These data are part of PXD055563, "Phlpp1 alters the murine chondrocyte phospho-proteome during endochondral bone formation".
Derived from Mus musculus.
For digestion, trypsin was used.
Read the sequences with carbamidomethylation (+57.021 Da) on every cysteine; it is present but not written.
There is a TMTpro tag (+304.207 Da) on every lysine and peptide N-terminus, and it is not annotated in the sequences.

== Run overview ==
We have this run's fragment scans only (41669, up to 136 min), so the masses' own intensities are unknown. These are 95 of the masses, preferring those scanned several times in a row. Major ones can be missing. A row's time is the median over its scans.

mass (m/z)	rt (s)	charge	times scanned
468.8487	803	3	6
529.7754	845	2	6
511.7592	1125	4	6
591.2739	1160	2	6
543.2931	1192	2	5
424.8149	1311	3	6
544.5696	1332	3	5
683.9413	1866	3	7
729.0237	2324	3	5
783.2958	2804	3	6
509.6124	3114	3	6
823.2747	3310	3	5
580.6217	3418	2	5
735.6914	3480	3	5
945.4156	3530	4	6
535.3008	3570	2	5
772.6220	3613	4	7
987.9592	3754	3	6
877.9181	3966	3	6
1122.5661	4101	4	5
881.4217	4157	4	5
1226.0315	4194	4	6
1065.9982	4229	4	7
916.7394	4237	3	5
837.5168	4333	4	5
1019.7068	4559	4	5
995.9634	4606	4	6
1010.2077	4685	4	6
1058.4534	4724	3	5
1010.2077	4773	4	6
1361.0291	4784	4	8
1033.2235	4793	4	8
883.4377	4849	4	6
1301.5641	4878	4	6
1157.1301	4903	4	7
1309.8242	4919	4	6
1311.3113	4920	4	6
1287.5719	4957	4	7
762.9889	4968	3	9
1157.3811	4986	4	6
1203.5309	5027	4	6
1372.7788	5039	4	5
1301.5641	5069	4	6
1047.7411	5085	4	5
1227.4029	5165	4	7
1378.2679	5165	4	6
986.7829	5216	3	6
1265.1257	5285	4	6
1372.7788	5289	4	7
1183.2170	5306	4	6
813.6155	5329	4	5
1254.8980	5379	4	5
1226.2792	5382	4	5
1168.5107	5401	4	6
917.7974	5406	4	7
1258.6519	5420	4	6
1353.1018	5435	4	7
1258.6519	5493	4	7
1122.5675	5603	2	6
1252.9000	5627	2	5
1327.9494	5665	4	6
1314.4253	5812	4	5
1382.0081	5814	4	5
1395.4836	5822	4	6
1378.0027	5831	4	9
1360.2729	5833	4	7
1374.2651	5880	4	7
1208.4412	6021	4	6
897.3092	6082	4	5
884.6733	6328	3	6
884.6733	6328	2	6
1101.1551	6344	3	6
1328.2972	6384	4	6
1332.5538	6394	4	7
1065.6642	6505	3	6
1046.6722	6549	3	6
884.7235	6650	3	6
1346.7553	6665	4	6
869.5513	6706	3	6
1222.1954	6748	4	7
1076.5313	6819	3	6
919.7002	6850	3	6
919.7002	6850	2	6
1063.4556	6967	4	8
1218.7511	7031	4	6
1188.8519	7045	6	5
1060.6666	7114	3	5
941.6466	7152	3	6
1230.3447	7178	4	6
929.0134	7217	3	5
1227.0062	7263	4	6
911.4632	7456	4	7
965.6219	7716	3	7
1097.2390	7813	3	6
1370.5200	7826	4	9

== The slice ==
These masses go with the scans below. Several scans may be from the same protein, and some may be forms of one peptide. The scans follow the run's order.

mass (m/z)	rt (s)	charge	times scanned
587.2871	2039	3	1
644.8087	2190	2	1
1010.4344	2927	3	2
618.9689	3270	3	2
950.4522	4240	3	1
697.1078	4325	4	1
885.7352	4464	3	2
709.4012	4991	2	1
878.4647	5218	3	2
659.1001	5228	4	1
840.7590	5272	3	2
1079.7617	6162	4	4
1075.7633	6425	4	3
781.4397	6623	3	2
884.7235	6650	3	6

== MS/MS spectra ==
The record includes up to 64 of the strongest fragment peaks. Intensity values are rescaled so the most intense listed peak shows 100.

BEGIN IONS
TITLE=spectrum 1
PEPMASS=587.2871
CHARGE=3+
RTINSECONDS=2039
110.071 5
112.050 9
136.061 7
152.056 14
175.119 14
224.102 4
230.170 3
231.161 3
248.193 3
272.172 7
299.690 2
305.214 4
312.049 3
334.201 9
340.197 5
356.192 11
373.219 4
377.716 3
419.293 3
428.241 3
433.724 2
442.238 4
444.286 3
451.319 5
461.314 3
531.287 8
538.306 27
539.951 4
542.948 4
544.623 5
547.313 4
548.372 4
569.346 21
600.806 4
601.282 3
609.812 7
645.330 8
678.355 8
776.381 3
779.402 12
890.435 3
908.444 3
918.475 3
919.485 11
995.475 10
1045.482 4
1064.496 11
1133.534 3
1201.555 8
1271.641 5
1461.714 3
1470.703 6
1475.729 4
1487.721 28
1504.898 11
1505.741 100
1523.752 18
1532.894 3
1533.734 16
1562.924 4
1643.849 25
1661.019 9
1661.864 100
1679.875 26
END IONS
Candidate: RHS[Phospho]SETFSAPTR - 0.98
Peaks accounted for: 110.071 = immonium H; 175.119 = y1; 231.161 = b1(2+); 299.690 = b2(2+); 305.214 = tag ion; 334.201 = b3-98(2+); 356.192 = y3-17; 373.219 = y3; 377.716 = b4-98(2+); 442.238 = b5-98(2+); 461.314 = b1; 531.287 = y5; 601.282 = y11-98(2+); 609.812 = b8-98(2+); 645.330 = b9-98(2+); 678.355 = y6; 779.402 = y7; 890.435 = y8-18; 908.444 = y8; 995.475 = y9; 1201.555 = y11-98

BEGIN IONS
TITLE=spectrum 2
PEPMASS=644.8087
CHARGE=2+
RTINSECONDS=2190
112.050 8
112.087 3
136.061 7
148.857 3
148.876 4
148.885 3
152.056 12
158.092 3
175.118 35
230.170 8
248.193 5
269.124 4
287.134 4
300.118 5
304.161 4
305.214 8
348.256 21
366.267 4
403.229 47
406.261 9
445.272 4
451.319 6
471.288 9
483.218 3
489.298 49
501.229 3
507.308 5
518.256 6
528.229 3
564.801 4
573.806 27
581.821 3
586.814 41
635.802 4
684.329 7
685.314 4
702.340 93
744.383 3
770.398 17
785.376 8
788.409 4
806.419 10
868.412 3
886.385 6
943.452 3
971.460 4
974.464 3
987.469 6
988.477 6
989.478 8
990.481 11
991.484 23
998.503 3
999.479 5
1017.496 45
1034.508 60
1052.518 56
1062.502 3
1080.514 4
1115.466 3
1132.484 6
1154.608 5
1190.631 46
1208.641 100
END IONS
Candidate: TT[Phospho]PSDVER - 0.95
Peaks accounted for: 112.087 = immonium R-17; 158.092 = y1-17; 175.118 = y1; 287.134 = y2-17; 300.118 = internal PSD; 304.161 = y2; 305.214 = tag ion; 403.229 = y3; 406.261 = b1; 489.298 = b2-98; 501.229 = y4-17; 518.256 = y4; 528.229 = internal PSDVE; 635.802 = precursor-18(2+); 684.329 = b3; 685.314 = y6-17; 702.340 = y6; 785.376 = y7-98; 788.409 = b5-98; 886.385 = b5

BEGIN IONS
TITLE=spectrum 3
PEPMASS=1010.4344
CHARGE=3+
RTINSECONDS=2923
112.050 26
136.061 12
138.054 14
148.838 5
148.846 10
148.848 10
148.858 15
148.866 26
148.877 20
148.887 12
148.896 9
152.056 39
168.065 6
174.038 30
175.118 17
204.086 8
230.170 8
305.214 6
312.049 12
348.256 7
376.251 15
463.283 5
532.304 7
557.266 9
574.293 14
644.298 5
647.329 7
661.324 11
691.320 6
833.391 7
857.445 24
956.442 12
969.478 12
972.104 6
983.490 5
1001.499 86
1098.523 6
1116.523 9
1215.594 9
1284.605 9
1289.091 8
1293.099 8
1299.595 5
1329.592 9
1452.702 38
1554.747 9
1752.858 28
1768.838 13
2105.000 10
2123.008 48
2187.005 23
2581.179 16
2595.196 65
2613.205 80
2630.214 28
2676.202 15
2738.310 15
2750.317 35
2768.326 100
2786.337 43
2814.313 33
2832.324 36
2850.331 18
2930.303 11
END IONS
Candidate: ASS[Phospho]DGEGTM[Oxidation]SRPAS[Phospho]VDGSPVSPSTNR - 0.95
Peaks accounted for: 175.118 = y1; 305.214 = tag ion; 348.256 = a1; 376.251 = b1; 463.283 = b2; 532.304 = b3-98; 557.266 = y5-17; 574.293 = y5; 644.298 = y6-17; 647.329 = b4-98; 661.324 = y6; 691.320 = b11-98(2+); 833.391 = b6-98; 857.445 = y8; 983.490 = y10-18; 1001.499 = y10; 1098.523 = y11-18; 1116.523 = y11; 1215.594 = y12; 1284.605 = y13-98; 1452.702 = y15-98; 2187.005 = y22-98

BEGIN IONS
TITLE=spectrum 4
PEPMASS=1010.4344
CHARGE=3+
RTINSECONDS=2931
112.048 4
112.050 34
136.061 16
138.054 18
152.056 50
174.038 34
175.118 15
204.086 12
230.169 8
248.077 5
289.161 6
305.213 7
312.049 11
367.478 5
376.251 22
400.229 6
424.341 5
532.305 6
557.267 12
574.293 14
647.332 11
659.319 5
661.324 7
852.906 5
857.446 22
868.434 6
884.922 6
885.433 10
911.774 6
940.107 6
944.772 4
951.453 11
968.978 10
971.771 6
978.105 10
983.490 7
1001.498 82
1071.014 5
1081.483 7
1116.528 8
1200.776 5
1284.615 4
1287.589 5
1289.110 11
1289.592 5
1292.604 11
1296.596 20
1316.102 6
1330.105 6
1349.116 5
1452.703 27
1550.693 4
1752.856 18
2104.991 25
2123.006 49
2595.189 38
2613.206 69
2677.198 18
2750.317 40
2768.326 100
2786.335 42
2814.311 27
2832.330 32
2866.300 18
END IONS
Same precursor as scan 3 and at about the same time. Recurring here: that scan's b1, y1, y5, y6, y8, y10 and y11.
Candidate: ASS[Phospho]DGEGTM[Oxidation]SRPAS[Phospho]VDGSPVSPSTNR - 0.65; AS[Phospho]SDGEGTM[Oxidation]SRPAS[Phospho]VDGSPVSPSTNR - 0.20
The site of the modification is ambiguous.
Peaks accounted for under the best match: 175.118 = y1; 289.161 = y2; 305.213 = tag ion; 376.251 = b1; 532.305 = b3-98; 557.267 = y5-17; 574.293 = y5; 647.332 = b4-98; 661.324 = y6; 857.446 = y8; 983.490 = y10-18; 1001.498 = y10; 1116.528 = y11; 1284.615 = y13-98; 1452.703 = y15-98; 1550.693 = y15

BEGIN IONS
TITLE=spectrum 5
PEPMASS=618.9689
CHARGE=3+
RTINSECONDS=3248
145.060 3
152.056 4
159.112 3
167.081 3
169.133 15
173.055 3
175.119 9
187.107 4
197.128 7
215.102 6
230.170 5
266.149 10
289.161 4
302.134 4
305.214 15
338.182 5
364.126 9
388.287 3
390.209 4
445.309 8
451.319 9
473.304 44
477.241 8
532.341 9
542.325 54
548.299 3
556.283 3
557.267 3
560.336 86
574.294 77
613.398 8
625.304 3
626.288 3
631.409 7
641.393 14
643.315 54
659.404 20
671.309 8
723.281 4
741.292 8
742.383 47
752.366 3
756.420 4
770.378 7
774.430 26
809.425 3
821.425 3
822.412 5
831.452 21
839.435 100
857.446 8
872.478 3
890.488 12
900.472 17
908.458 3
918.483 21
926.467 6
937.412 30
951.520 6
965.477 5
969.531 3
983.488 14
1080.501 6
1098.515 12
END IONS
Candidate: PASVDGSPVS[Phospho]PSTNR - 0.99
Peaks accounted for: 145.060 = internal GS; 159.112 = internal SV-28; 169.133 = internal PV-28; 173.055 = internal DG; 175.119 = y1; 187.107 = internal SV; 197.128 = internal PV; 215.102 = internal VD; 289.161 = y2; 302.134 = internal SVD; 305.214 = tag ion; 364.126 = internal PVS[Phospho]; 390.209 = y3; 445.309 = a2; 473.304 = b2; 477.241 = y4; 532.341 = a3; 542.325 = b3-18; 556.283 = y5-18; 557.267 = y5-17; 560.336 = b3; 574.294 = y5; 631.409 = a4; 641.393 = b4-18; 643.315 = y6-98; 659.404 = b4; 723.281 = y6-18; 741.292 = y6; 742.383 = y7-98; 756.420 = b5-18; 774.430 = b5; 831.452 = b6; 839.435 = y8-98; 890.488 = a7; 900.472 = b7-18; 918.483 = b7; 926.467 = y9-98; 937.412 = y8; 983.488 = y10-98; 1098.515 = y11-98

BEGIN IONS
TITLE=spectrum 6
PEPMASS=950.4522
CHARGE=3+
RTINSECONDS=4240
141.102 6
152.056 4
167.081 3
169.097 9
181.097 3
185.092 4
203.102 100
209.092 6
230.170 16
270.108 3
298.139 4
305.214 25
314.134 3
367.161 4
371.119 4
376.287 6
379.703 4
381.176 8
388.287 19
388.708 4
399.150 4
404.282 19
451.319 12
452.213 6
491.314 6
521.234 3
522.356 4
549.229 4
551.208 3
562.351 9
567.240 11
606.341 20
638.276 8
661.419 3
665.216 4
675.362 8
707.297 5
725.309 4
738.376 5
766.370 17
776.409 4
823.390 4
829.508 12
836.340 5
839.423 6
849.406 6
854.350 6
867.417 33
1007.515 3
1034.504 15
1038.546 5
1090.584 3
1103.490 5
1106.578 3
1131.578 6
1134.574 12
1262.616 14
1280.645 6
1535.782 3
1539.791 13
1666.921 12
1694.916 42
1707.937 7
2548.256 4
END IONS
Candidate: VSDCTPAVEKPVS[Phospho]DADASEPS - 0.90
Peaks accounted for: 185.092 = y2-18; 203.102 = y2; 305.214 = tag ion; 314.134 = y3-18; 376.287 = a1; 404.282 = b1; 491.314 = b2; 606.341 = b3; 661.419 = internal VEK; 665.216 = internal PVS[Phospho]DAD; 738.376 = a4; 766.370 = b4; 829.508 = internal PAVEK; 839.423 = a5; 849.406 = b5-18; 867.417 = b5; 1038.546 = b14-98(2+); 1106.578 = a8; 1131.578 = b16-98(2+); 1134.574 = b8

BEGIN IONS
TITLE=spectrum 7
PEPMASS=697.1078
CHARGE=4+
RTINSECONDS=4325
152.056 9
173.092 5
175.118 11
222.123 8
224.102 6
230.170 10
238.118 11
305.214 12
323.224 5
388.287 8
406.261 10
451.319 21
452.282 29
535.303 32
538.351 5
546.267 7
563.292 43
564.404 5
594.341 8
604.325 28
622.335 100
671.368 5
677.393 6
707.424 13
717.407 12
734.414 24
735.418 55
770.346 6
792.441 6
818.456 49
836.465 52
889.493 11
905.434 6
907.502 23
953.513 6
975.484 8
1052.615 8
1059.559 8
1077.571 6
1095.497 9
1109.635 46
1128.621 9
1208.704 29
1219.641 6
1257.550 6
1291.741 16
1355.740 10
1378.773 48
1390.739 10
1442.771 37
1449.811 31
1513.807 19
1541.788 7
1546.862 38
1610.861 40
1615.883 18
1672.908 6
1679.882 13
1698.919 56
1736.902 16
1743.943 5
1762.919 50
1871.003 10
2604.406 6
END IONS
Candidate: TESITATS[Phospho]PASM[Oxidation]VGGKPGSFR - 0.98
Peaks accounted for: 173.092 = internal TA; 175.118 = y1; 305.214 = tag ion; 406.261 = b1; 535.303 = b2; 546.267 = y5-17; 563.292 = y5; 594.341 = a3; 604.325 = b3-18; 622.335 = b3; 707.424 = a4; 717.407 = b4-18; 735.418 = b4; 818.456 = b5-18; 836.465 = b5; 889.493 = b6-18; 907.502 = b6; 975.484 = y16(2+); 1052.615 = y7; 1077.571 = b8-98; 1109.635 = y8; 1208.704 = y9; 1291.741 = y10-64; 1355.740 = y10; 1378.773 = y11-64; 1442.771 = y11; 1449.811 = y12-64; 1513.807 = y12; 1546.862 = y13-64; 1610.861 = y13; 1679.882 = y14-98

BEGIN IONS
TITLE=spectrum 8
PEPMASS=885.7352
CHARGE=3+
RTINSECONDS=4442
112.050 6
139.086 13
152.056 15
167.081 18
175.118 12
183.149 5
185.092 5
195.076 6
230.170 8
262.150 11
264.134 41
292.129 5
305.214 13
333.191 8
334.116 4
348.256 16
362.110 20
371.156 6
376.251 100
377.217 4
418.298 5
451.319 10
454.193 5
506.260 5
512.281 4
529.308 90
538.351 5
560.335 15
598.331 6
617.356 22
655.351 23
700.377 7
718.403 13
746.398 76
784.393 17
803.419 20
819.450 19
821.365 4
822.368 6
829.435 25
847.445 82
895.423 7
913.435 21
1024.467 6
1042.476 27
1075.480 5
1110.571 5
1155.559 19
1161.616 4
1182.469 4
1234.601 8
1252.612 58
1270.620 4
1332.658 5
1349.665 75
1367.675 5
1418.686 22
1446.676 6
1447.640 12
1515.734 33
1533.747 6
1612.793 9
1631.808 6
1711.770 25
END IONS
Candidate: APSGETPPS[Phospho]PPLEEEGS[Phospho]PGLSR - 0.98
Peaks accounted for: 167.081 = internal PS-18; 175.118 = y1; 185.092 = internal PS; 262.150 = y2; 305.214 = tag ion; 348.256 = a1; 362.110 = internal PPS[Phospho]; 371.156 = internal PSGE; 376.251 = b1; 512.281 = y5-17; 529.308 = y5; 560.335 = b3; 598.331 = y6-98; 617.356 = b4; 655.351 = y7-98; 718.403 = a5; 746.398 = b5; 784.393 = y8-98; 819.450 = a6; 829.435 = b6-18; 847.445 = b6; 913.435 = y9-98; 1042.476 = y10-98; 1110.571 = b9-98; 1155.559 = y11-98; 1252.612 = y12-98; 1349.665 = y13-98; 1447.640 = y13; 1515.734 = b12

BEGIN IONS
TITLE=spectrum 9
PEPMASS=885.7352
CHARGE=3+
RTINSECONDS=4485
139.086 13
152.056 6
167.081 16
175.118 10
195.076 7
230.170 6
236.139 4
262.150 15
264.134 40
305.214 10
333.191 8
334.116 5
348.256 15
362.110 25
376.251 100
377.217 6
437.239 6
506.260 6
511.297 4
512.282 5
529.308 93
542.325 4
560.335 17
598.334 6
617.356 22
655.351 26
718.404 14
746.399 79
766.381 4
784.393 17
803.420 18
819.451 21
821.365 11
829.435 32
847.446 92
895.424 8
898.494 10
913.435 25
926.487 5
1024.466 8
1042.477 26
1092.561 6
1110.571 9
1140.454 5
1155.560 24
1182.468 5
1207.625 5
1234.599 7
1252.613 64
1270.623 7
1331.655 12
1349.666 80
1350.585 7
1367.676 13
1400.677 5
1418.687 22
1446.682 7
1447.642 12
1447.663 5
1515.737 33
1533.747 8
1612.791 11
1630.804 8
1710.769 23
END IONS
Same precursor as scan 8. Recurring here: that scan's b4, b5, b6, b12, y1, y2, y5 and y13.
Candidate: APSGETPPS[Phospho]PPLEEEGS[Phospho]PGLSR - 0.95; APSGET[Phospho]PPSPPLEEEGS[Phospho]PGLSR - 0.05
The site of the modification is ambiguous.
Peaks accounted for under the best match: 175.118 = y1; 262.150 = y2; 305.214 = tag ion; 348.256 = a1; 362.110 = internal PPS[Phospho]; 376.251 = b1; 437.239 = internal PPLE; 511.297 = y5-18; 512.282 = y5-17; 529.308 = y5; 542.325 = b3-18; 560.335 = b3; 598.334 = y6-98; 617.356 = b4; 655.351 = y7-98; 718.404 = a5; 746.399 = b5; 784.393 = y8-98; 819.451 = a6; 829.435 = b6-18; 847.446 = b6; 913.435 = y9-98; 926.487 = b7-18; 1042.477 = y10-98; 1110.571 = b9-98; 1140.454 = y10; 1155.560 = y11-98; 1207.625 = b10-98; 1252.613 = y12-98; 1349.666 = y13-98; 1350.585 = y12; 1447.642 = y13; 1515.737 = b12; 1710.769 = y16-98

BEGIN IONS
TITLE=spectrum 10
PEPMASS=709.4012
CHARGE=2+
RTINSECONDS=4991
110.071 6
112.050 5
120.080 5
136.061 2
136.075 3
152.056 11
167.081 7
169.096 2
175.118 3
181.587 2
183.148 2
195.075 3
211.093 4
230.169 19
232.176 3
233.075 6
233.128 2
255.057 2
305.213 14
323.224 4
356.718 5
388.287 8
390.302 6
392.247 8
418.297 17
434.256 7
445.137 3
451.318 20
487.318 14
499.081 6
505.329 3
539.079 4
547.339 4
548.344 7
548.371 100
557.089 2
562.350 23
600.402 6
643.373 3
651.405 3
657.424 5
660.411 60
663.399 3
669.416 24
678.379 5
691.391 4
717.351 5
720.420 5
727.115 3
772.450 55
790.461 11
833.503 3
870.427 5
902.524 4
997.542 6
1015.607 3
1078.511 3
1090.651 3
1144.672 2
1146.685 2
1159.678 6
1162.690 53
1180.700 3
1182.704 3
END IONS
Candidate: LS[Phospho]LGDPK - 0.99
Peaks accounted for: 305.213 = tag ion; 390.302 = a1; 418.297 = b1; 451.318 = y1; 487.318 = b2-98; 548.371 = y2; 600.402 = b3-98; 657.424 = b4-98; 660.411 = precursor-98(2+); 663.399 = y3; 720.420 = y4; 772.450 = b5-98; 833.503 = y5; 870.427 = b5; 902.524 = y6-98

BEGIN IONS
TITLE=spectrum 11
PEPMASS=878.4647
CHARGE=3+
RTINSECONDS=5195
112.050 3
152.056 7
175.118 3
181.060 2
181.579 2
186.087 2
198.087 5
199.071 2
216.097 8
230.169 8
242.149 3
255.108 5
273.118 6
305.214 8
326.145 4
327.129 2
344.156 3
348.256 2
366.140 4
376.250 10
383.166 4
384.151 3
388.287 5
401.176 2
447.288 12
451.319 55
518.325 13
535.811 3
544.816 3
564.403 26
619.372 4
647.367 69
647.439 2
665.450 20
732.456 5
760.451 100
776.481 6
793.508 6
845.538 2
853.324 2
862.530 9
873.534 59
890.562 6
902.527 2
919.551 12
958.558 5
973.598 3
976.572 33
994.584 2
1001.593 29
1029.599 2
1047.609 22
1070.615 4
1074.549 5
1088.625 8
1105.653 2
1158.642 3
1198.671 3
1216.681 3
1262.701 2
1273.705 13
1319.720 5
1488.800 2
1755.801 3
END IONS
Candidate: AAAELLQSQGSQAGGS[Phospho]QTLK - 0.99
Peaks accounted for: 186.087 = internal QG; 198.087 = internal QS-18; 216.097 = internal QS; 242.149 = internal LQ; 255.108 = internal SQG-18; 273.118 = internal SQG; 305.214 = tag ion; 326.145 = internal QSQ-18; 344.156 = internal QSQ; 348.256 = a1; 376.250 = b1; 401.176 = internal QSQG; 447.288 = b2; 451.319 = y1; 518.325 = b3; 564.403 = y2; 619.372 = a4; 647.367 = b4; 647.439 = y3-18; 665.450 = y3; 732.456 = a5; 760.451 = b5; 776.481 = y4-17; 793.508 = y4; 845.538 = a6; 862.530 = y5-98; 873.534 = b6; 919.551 = y6-98; 973.598 = a7; 976.572 = y7-98; 1001.593 = b7; 1047.609 = y8-98; 1070.615 = b8-18; 1074.549 = y7; 1088.625 = b8; 1198.671 = b9-18; 1216.681 = b9; 1262.701 = y10-98; 1273.705 = b10; 1319.720 = y11-98; 1488.800 = b12

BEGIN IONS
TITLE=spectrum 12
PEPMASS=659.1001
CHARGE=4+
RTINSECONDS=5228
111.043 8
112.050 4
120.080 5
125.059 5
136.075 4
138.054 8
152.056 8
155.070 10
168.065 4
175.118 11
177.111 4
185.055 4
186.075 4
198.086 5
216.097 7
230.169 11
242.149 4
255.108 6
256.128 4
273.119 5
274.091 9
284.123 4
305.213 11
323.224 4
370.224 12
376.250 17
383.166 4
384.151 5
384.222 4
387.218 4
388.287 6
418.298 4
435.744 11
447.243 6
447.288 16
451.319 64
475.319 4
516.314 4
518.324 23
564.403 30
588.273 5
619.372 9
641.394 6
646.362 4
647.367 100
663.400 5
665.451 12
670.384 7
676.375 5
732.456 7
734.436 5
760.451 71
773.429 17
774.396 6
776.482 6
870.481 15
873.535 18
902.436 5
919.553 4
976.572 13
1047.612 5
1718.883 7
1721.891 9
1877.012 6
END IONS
Same neutral mass as scan 11, at another charge. The peaks in common include scan 11's b2, b3, b4, b5, b6, y1, y2 and y3.
Candidate: AAAELLQSQGSQAGGS[Phospho]QTLK - 0.98
Peaks accounted for: 198.086 = internal QS-18; 216.097 = internal QS; 242.149 = internal LQ; 255.108 = internal SQG-18; 273.119 = internal SQG; 305.213 = tag ion; 376.250 = b1; 447.288 = b2; 451.319 = y1; 518.324 = b3; 564.403 = y2; 619.372 = a4; 647.367 = b4; 665.451 = y3; 732.456 = a5; 760.451 = b5; 776.482 = y4-17; 873.535 = b6; 919.553 = y6-98; 976.572 = y7-98; 1047.612 = y8-98

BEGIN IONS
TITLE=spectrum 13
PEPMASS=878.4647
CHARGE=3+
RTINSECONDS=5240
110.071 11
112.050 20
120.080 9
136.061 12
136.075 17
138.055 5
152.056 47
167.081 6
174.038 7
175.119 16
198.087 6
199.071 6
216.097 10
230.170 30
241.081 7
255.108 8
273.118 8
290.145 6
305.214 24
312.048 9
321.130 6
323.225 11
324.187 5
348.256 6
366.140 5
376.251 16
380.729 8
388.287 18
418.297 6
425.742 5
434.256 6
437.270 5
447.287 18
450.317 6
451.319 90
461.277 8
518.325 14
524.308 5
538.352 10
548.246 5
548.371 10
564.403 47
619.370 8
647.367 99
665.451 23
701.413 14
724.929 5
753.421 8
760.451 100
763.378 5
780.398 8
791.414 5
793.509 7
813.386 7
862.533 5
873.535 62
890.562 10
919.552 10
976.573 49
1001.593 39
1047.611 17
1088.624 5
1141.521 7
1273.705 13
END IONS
Same precursor as scan 11. Recurring here: that scan's b6, b7, b8, b10, y1, y2, y3 and y4.
Candidate: AAAELLQSQGSQAGGS[Phospho]QTLK - 0.99
Peaks accounted for: 198.087 = internal QS-18; 216.097 = internal QS; 255.108 = internal SQG-18; 273.118 = internal SQG; 305.214 = tag ion; 348.256 = a1; 376.251 = b1; 447.287 = b2; 451.319 = y1; 518.325 = b3; 524.308 = y8-98(2+); 564.403 = y2; 619.370 = a4; 647.367 = b4; 665.451 = y3; 760.451 = b5; 793.509 = y4; 862.533 = y5-98; 873.535 = b6; 919.552 = y6-98; 976.573 = y7-98; 1001.593 = b7; 1047.611 = y8-98; 1088.624 = b8; 1273.705 = b10

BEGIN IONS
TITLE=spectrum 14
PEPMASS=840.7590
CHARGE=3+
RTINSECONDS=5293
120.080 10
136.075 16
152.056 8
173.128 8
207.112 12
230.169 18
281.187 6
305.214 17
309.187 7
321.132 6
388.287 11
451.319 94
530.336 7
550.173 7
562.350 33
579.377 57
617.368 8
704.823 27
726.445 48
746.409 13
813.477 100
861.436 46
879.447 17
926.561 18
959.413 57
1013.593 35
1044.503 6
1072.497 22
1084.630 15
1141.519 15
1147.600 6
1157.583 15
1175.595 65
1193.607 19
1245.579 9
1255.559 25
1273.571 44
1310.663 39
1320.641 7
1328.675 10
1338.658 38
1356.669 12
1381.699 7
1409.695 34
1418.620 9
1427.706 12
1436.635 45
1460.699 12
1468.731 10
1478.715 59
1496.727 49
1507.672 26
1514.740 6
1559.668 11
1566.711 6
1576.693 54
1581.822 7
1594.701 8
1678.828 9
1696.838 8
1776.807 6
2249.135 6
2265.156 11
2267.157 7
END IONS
Candidate: RS[Phospho]SEDLSNYASISFQK - 0.60; RSS[Phospho]EDLSNYASISFQK - 0.40
The site of the modification is ambiguous.
Peaks accounted for under the best match: 120.080 = immonium F; 136.075 = immonium Y; 305.214 = tag ion; 309.187 = b3-98(2+); 451.319 = y1; 530.336 = b2-98; 562.350 = y2-17; 579.377 = y2; 617.368 = b3-98; 726.445 = y3; 746.409 = b4-98; 813.477 = y4; 861.436 = b5-98; 926.561 = y5; 959.413 = b5; 1013.593 = y6; 1044.503 = a6; 1072.497 = b6; 1084.630 = y7; 1141.519 = b7-18; 1175.595 = b8-98; 1245.579 = a8; 1255.559 = b8-18; 1273.571 = b8; 1338.658 = b9-98; 1409.695 = b10-98; 1418.620 = b9-18; 1436.635 = b9; 1496.727 = b11-98; 1507.672 = b10; 1566.711 = a11; 1576.693 = b11-18; 1594.701 = b11; 1696.838 = b13-98; 1776.807 = b13-18

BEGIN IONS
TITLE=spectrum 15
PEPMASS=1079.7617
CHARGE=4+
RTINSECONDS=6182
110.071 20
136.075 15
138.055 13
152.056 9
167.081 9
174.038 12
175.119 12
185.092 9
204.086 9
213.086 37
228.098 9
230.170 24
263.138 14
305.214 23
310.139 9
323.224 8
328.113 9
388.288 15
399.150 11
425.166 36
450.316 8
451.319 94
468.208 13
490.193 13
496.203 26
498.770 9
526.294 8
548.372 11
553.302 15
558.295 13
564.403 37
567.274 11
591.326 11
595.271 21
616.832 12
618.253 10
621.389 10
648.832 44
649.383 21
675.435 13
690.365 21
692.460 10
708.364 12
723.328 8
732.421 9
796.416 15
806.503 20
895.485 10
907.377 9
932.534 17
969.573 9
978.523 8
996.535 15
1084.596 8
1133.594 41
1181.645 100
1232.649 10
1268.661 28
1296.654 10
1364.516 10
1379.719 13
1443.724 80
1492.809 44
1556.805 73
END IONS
Candidate: GTSVM[Oxidation]VTHYFLPPDDAVQS[Phospho]DDDSGTVPDYNQLK - 0.40; GTSVM[Oxidation]VTHYFLPPDDAVQSDDDS[Phospho]GTVPDYNQLK - 0.35; GTSVM[Oxidation]VTHYFLPPDDAVQSDDDSGT[Phospho]VPDYNQLK - 0.15
The site of the modification is ambiguous.
Peaks accounted for under the best match: 110.071 = immonium H; 136.075 = immonium Y; 185.092 = internal PD-28; 213.086 = internal PD; 305.214 = tag ion; 310.139 = internal PPD; 328.113 = internal PDD; 399.150 = internal PDDA; 425.166 = internal PPDD; 451.319 = y1; 490.193 = internal PDYN; 496.203 = internal PPDDA; 558.295 = b8-18(2+); 564.403 = y2; 591.326 = y7(2+); 595.271 = internal PPDDAV; 618.253 = internal PDYNQ; 621.389 = a4; 648.832 = b9(2+); 649.383 = b4; 675.435 = y3-17; 692.460 = y3; 732.421 = b5-64; 796.416 = b5; 806.503 = y4; 895.485 = b6; 932.534 = b7-64; 969.573 = y5; 978.523 = b7-18; 996.535 = b7; 1084.596 = y6; 1133.594 = b8; 1181.645 = y7; 1232.649 = b9-64; 1268.661 = a9; 1296.654 = b9; 1379.719 = b10-64; 1443.724 = b10; 1492.809 = b11-64; 1556.805 = b11

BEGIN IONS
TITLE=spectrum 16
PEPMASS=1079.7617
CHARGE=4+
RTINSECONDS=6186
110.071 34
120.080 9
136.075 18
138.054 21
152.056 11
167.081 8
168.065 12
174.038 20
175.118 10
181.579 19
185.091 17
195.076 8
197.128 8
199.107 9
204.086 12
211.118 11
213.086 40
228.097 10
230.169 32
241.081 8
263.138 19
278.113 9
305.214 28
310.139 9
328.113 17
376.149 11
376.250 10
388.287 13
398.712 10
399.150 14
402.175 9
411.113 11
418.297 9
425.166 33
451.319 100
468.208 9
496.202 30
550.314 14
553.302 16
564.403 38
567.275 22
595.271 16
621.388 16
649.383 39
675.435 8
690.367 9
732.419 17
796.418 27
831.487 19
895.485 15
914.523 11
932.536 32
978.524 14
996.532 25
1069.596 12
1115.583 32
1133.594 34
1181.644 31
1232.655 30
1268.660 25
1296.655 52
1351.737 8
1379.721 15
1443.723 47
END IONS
Candidate: GTSVM[Oxidation]VTHYFLPPDDAVQS[Phospho]DDDSGTVPDYNQLK - 0.35; GTSVM[Oxidation]VTHYFLPPDDAVQSDDDS[Phospho]GTVPDYNQLK - 0.35; GTSVM[Oxidation]VTHYFLPPDDAVQSDDDSGT[Phospho]VPDYNQLK - 0.15
The site of the modification is ambiguous.
Peaks accounted for under the best match: 110.071 = immonium H; 120.080 = immonium F; 136.075 = immonium Y; 185.091 = internal PD-28; 197.128 = internal VP; 213.086 = internal PD; 278.113 = internal YN; 305.214 = tag ion; 310.139 = internal PPD; 328.113 = internal PDD; 376.149 = internal PDY; 399.150 = internal PDDA; 402.175 = internal THY; 425.166 = internal PPDD; 451.319 = y1; 496.202 = internal PPDDA; 550.314 = b3; 564.403 = y2; 595.271 = internal PPDDAV; 621.388 = a4; 649.383 = b4; 675.435 = y3-17; 732.419 = b5-64; 796.418 = b5; 831.487 = b6-64; 895.485 = b6; 932.536 = b7-64; 978.524 = b7-18; 996.532 = b7; 1069.596 = b8-64; 1115.583 = b8-18; 1133.594 = b8; 1181.644 = y7; 1232.655 = b9-64; 1268.660 = a9; 1296.655 = b9; 1379.721 = b10-64; 1443.723 = b10

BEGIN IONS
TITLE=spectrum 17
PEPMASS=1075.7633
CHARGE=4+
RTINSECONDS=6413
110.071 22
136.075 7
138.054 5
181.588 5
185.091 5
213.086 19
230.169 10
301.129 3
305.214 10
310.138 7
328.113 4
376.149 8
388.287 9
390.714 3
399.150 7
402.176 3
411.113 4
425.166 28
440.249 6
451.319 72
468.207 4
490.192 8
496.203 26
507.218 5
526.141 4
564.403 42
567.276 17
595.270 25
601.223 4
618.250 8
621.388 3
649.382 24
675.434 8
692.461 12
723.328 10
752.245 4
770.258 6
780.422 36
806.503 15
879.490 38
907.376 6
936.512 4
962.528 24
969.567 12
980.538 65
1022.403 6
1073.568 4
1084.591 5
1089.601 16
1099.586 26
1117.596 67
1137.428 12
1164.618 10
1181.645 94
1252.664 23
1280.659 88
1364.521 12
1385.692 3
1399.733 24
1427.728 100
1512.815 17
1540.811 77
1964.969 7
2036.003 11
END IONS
Candidate: GTSVMVTHYFLPPDDAVQS[Phospho]DDDSGTVPDYNQLK - 0.40; GTSVMVTHYFLPPDDAVQSDDDS[Phospho]GTVPDYNQLK - 0.40; GTSVMVTHYFLPPDDAVQSDDDSGT[Phospho]VPDYNQLK - 0.15
The site of the modification is ambiguous.
Peaks accounted for under the best match: 110.071 = immonium H; 136.075 = immonium Y; 185.091 = internal PD-28; 213.086 = internal PD; 301.129 = internal HY; 305.214 = tag ion; 310.138 = internal PPD; 328.113 = internal PDD; 376.149 = internal PDY; 399.150 = internal PDDA; 402.176 = internal THY; 425.166 = internal PPDD; 451.319 = y1; 490.192 = internal PDYN; 496.203 = internal PPDDA; 564.403 = y2; 595.270 = internal PPDDAV; 618.250 = internal PDYNQ; 621.388 = a4; 649.382 = b4; 675.434 = y3-17; 692.461 = y3; 780.422 = b5; 806.503 = y4; 879.490 = b6; 962.528 = b7-18; 969.567 = y5; 980.538 = b7; 1084.591 = y6; 1089.601 = a8; 1099.586 = b8-18; 1117.596 = b8; 1164.618 = y7-17; 1181.645 = y7; 1252.664 = a9; 1280.659 = b9; 1399.733 = a10; 1427.728 = b10; 1512.815 = a11; 1540.811 = b11; 1964.969 = b15; 2036.003 = b16

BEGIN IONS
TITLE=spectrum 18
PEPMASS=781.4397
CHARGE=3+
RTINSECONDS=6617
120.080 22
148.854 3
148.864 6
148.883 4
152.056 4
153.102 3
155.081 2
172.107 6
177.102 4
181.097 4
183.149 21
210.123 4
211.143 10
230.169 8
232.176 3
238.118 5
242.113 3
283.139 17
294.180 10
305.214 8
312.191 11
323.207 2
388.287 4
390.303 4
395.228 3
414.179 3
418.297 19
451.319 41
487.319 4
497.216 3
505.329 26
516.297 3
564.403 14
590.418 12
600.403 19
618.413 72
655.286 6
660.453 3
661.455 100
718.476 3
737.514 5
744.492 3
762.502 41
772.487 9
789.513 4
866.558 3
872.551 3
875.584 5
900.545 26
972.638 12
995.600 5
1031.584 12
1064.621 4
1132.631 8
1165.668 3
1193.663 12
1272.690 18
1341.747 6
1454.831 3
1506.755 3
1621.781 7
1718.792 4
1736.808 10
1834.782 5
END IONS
Candidate: ISLPGQMTGT[Phospho]PITPLK - 0.98
Peaks accounted for: 155.081 = internal PG; 183.149 = internal LP-28; 211.143 = internal LP; 283.139 = internal PGQ; 294.180 = internal PIT-18; 305.214 = tag ion; 312.191 = internal PIT; 390.303 = a1; 414.179 = internal PGQM; 418.297 = b1; 451.319 = y1; 487.319 = b2-18; 505.329 = b2; 564.403 = y2; 590.418 = a3; 600.403 = b3-18; 618.413 = b3; 661.455 = y3; 744.492 = y4-18; 762.502 = y4; 772.487 = b5; 872.551 = a6; 875.584 = y5; 900.545 = b6; 972.638 = y6; 1031.584 = b7; 1132.631 = b8; 1272.690 = b10-98

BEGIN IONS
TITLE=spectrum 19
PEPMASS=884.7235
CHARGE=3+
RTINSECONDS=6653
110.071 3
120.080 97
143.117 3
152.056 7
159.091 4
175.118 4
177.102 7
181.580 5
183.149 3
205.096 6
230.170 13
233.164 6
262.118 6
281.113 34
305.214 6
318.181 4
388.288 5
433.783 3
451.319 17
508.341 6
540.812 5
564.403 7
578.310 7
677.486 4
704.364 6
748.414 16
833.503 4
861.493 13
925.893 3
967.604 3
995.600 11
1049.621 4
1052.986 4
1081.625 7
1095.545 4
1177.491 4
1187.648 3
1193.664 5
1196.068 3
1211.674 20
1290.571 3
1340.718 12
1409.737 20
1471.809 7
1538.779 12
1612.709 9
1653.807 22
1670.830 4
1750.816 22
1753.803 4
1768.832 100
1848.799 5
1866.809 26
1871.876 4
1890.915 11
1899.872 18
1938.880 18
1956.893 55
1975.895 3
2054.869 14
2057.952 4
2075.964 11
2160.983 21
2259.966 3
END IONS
Candidate: KEESEES[Phospho]EDDMGFGLFD - 0.99
Peaks accounted for: 120.080 = immonium F; 177.102 = internal GF-28; 205.096 = internal GF; 262.118 = internal GFG; 281.113 = y2; 305.214 = tag ion; 318.181 = internal FGL; 433.783 = b2(2+); 967.604 = a3; 995.600 = b3; 1193.664 = b5-18; 1211.674 = b5; 1340.718 = b6; 1409.737 = b7-98; 1538.779 = b8-98; 1653.807 = b9-98; 1768.832 = b10-98; 1848.799 = b10-18; 1866.809 = b10; 1899.872 = b11-98; 1956.893 = b12-98; 2054.869 = b12; 2160.983 = b14-98

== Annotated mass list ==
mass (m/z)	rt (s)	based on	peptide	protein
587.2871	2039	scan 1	RHS[Phospho]SETFSAPTR	Irs1
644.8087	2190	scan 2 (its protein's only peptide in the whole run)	TT[Phospho]PSDVER	Stard13 (rests on one peptide)
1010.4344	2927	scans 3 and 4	ASS[Phospho]DGEGTM[Oxidation]SRPAS[Phospho]VDGSPVSPSTNR	Irs1
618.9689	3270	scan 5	PASVDGSPVS[Phospho]PSTNR	Irs1
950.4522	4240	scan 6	VSDCTPAVEKPVS[Phospho]DADASEPS	Gorasp2
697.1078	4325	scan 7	TESITATS[Phospho]PASM[Oxidation]VGGKPGSFR	Irs1
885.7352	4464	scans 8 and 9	APSGETPPS[Phospho]PPLEEEGS[Phospho]PGLSR	Znf219
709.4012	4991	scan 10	LS[Phospho]LGDPK	Irs1
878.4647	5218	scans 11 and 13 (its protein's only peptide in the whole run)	AAAELLQSQGSQAGGS[Phospho]QTLK	Septin6 (rests on one peptide)
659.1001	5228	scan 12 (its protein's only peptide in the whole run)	AAAELLQSQGSQAGGS[Phospho]QTLK	Septin6 (rests on one peptide)
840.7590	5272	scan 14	RS[Phospho]SEDLSNYASISFQK (site uncertain)	Irs1
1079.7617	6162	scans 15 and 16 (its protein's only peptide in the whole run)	GTSVM[Oxidation]VTHYFLPPDDAVQS[Phospho]DDDSGTVPDYNQLK (site uncertain)	Hcfc1 (rests on one peptide)
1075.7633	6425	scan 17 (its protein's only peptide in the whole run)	GTSVMVTHYFLPPDDAVQS[Phospho]DDDSGTVPDYNQLK (site uncertain)	Hcfc1 (rests on one peptide)
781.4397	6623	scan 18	ISLPGQMTGT[Phospho]PITPLK	Gorasp2
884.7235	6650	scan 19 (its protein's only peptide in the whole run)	KEESEES[Phospho]EDDMGFGLFD	Rplp1 (rests on one peptide)

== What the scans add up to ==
- Scans 1, 3, 4, 5, 7, 10 and 14: 6 peptides of Insulin receptor substrate 1 (Irs1, P35569). These scans cover residues 300-320, 323-348, 856-862, 1094-1105 and 1212-1227 of its 1233 residues.
- Scans 6 and 18: 2 peptides of Golgi reassembly-stacking protein 2 (Gorasp2, Q99JX3). These scans cover residues 213-228 and 431-451 of its 451 residues.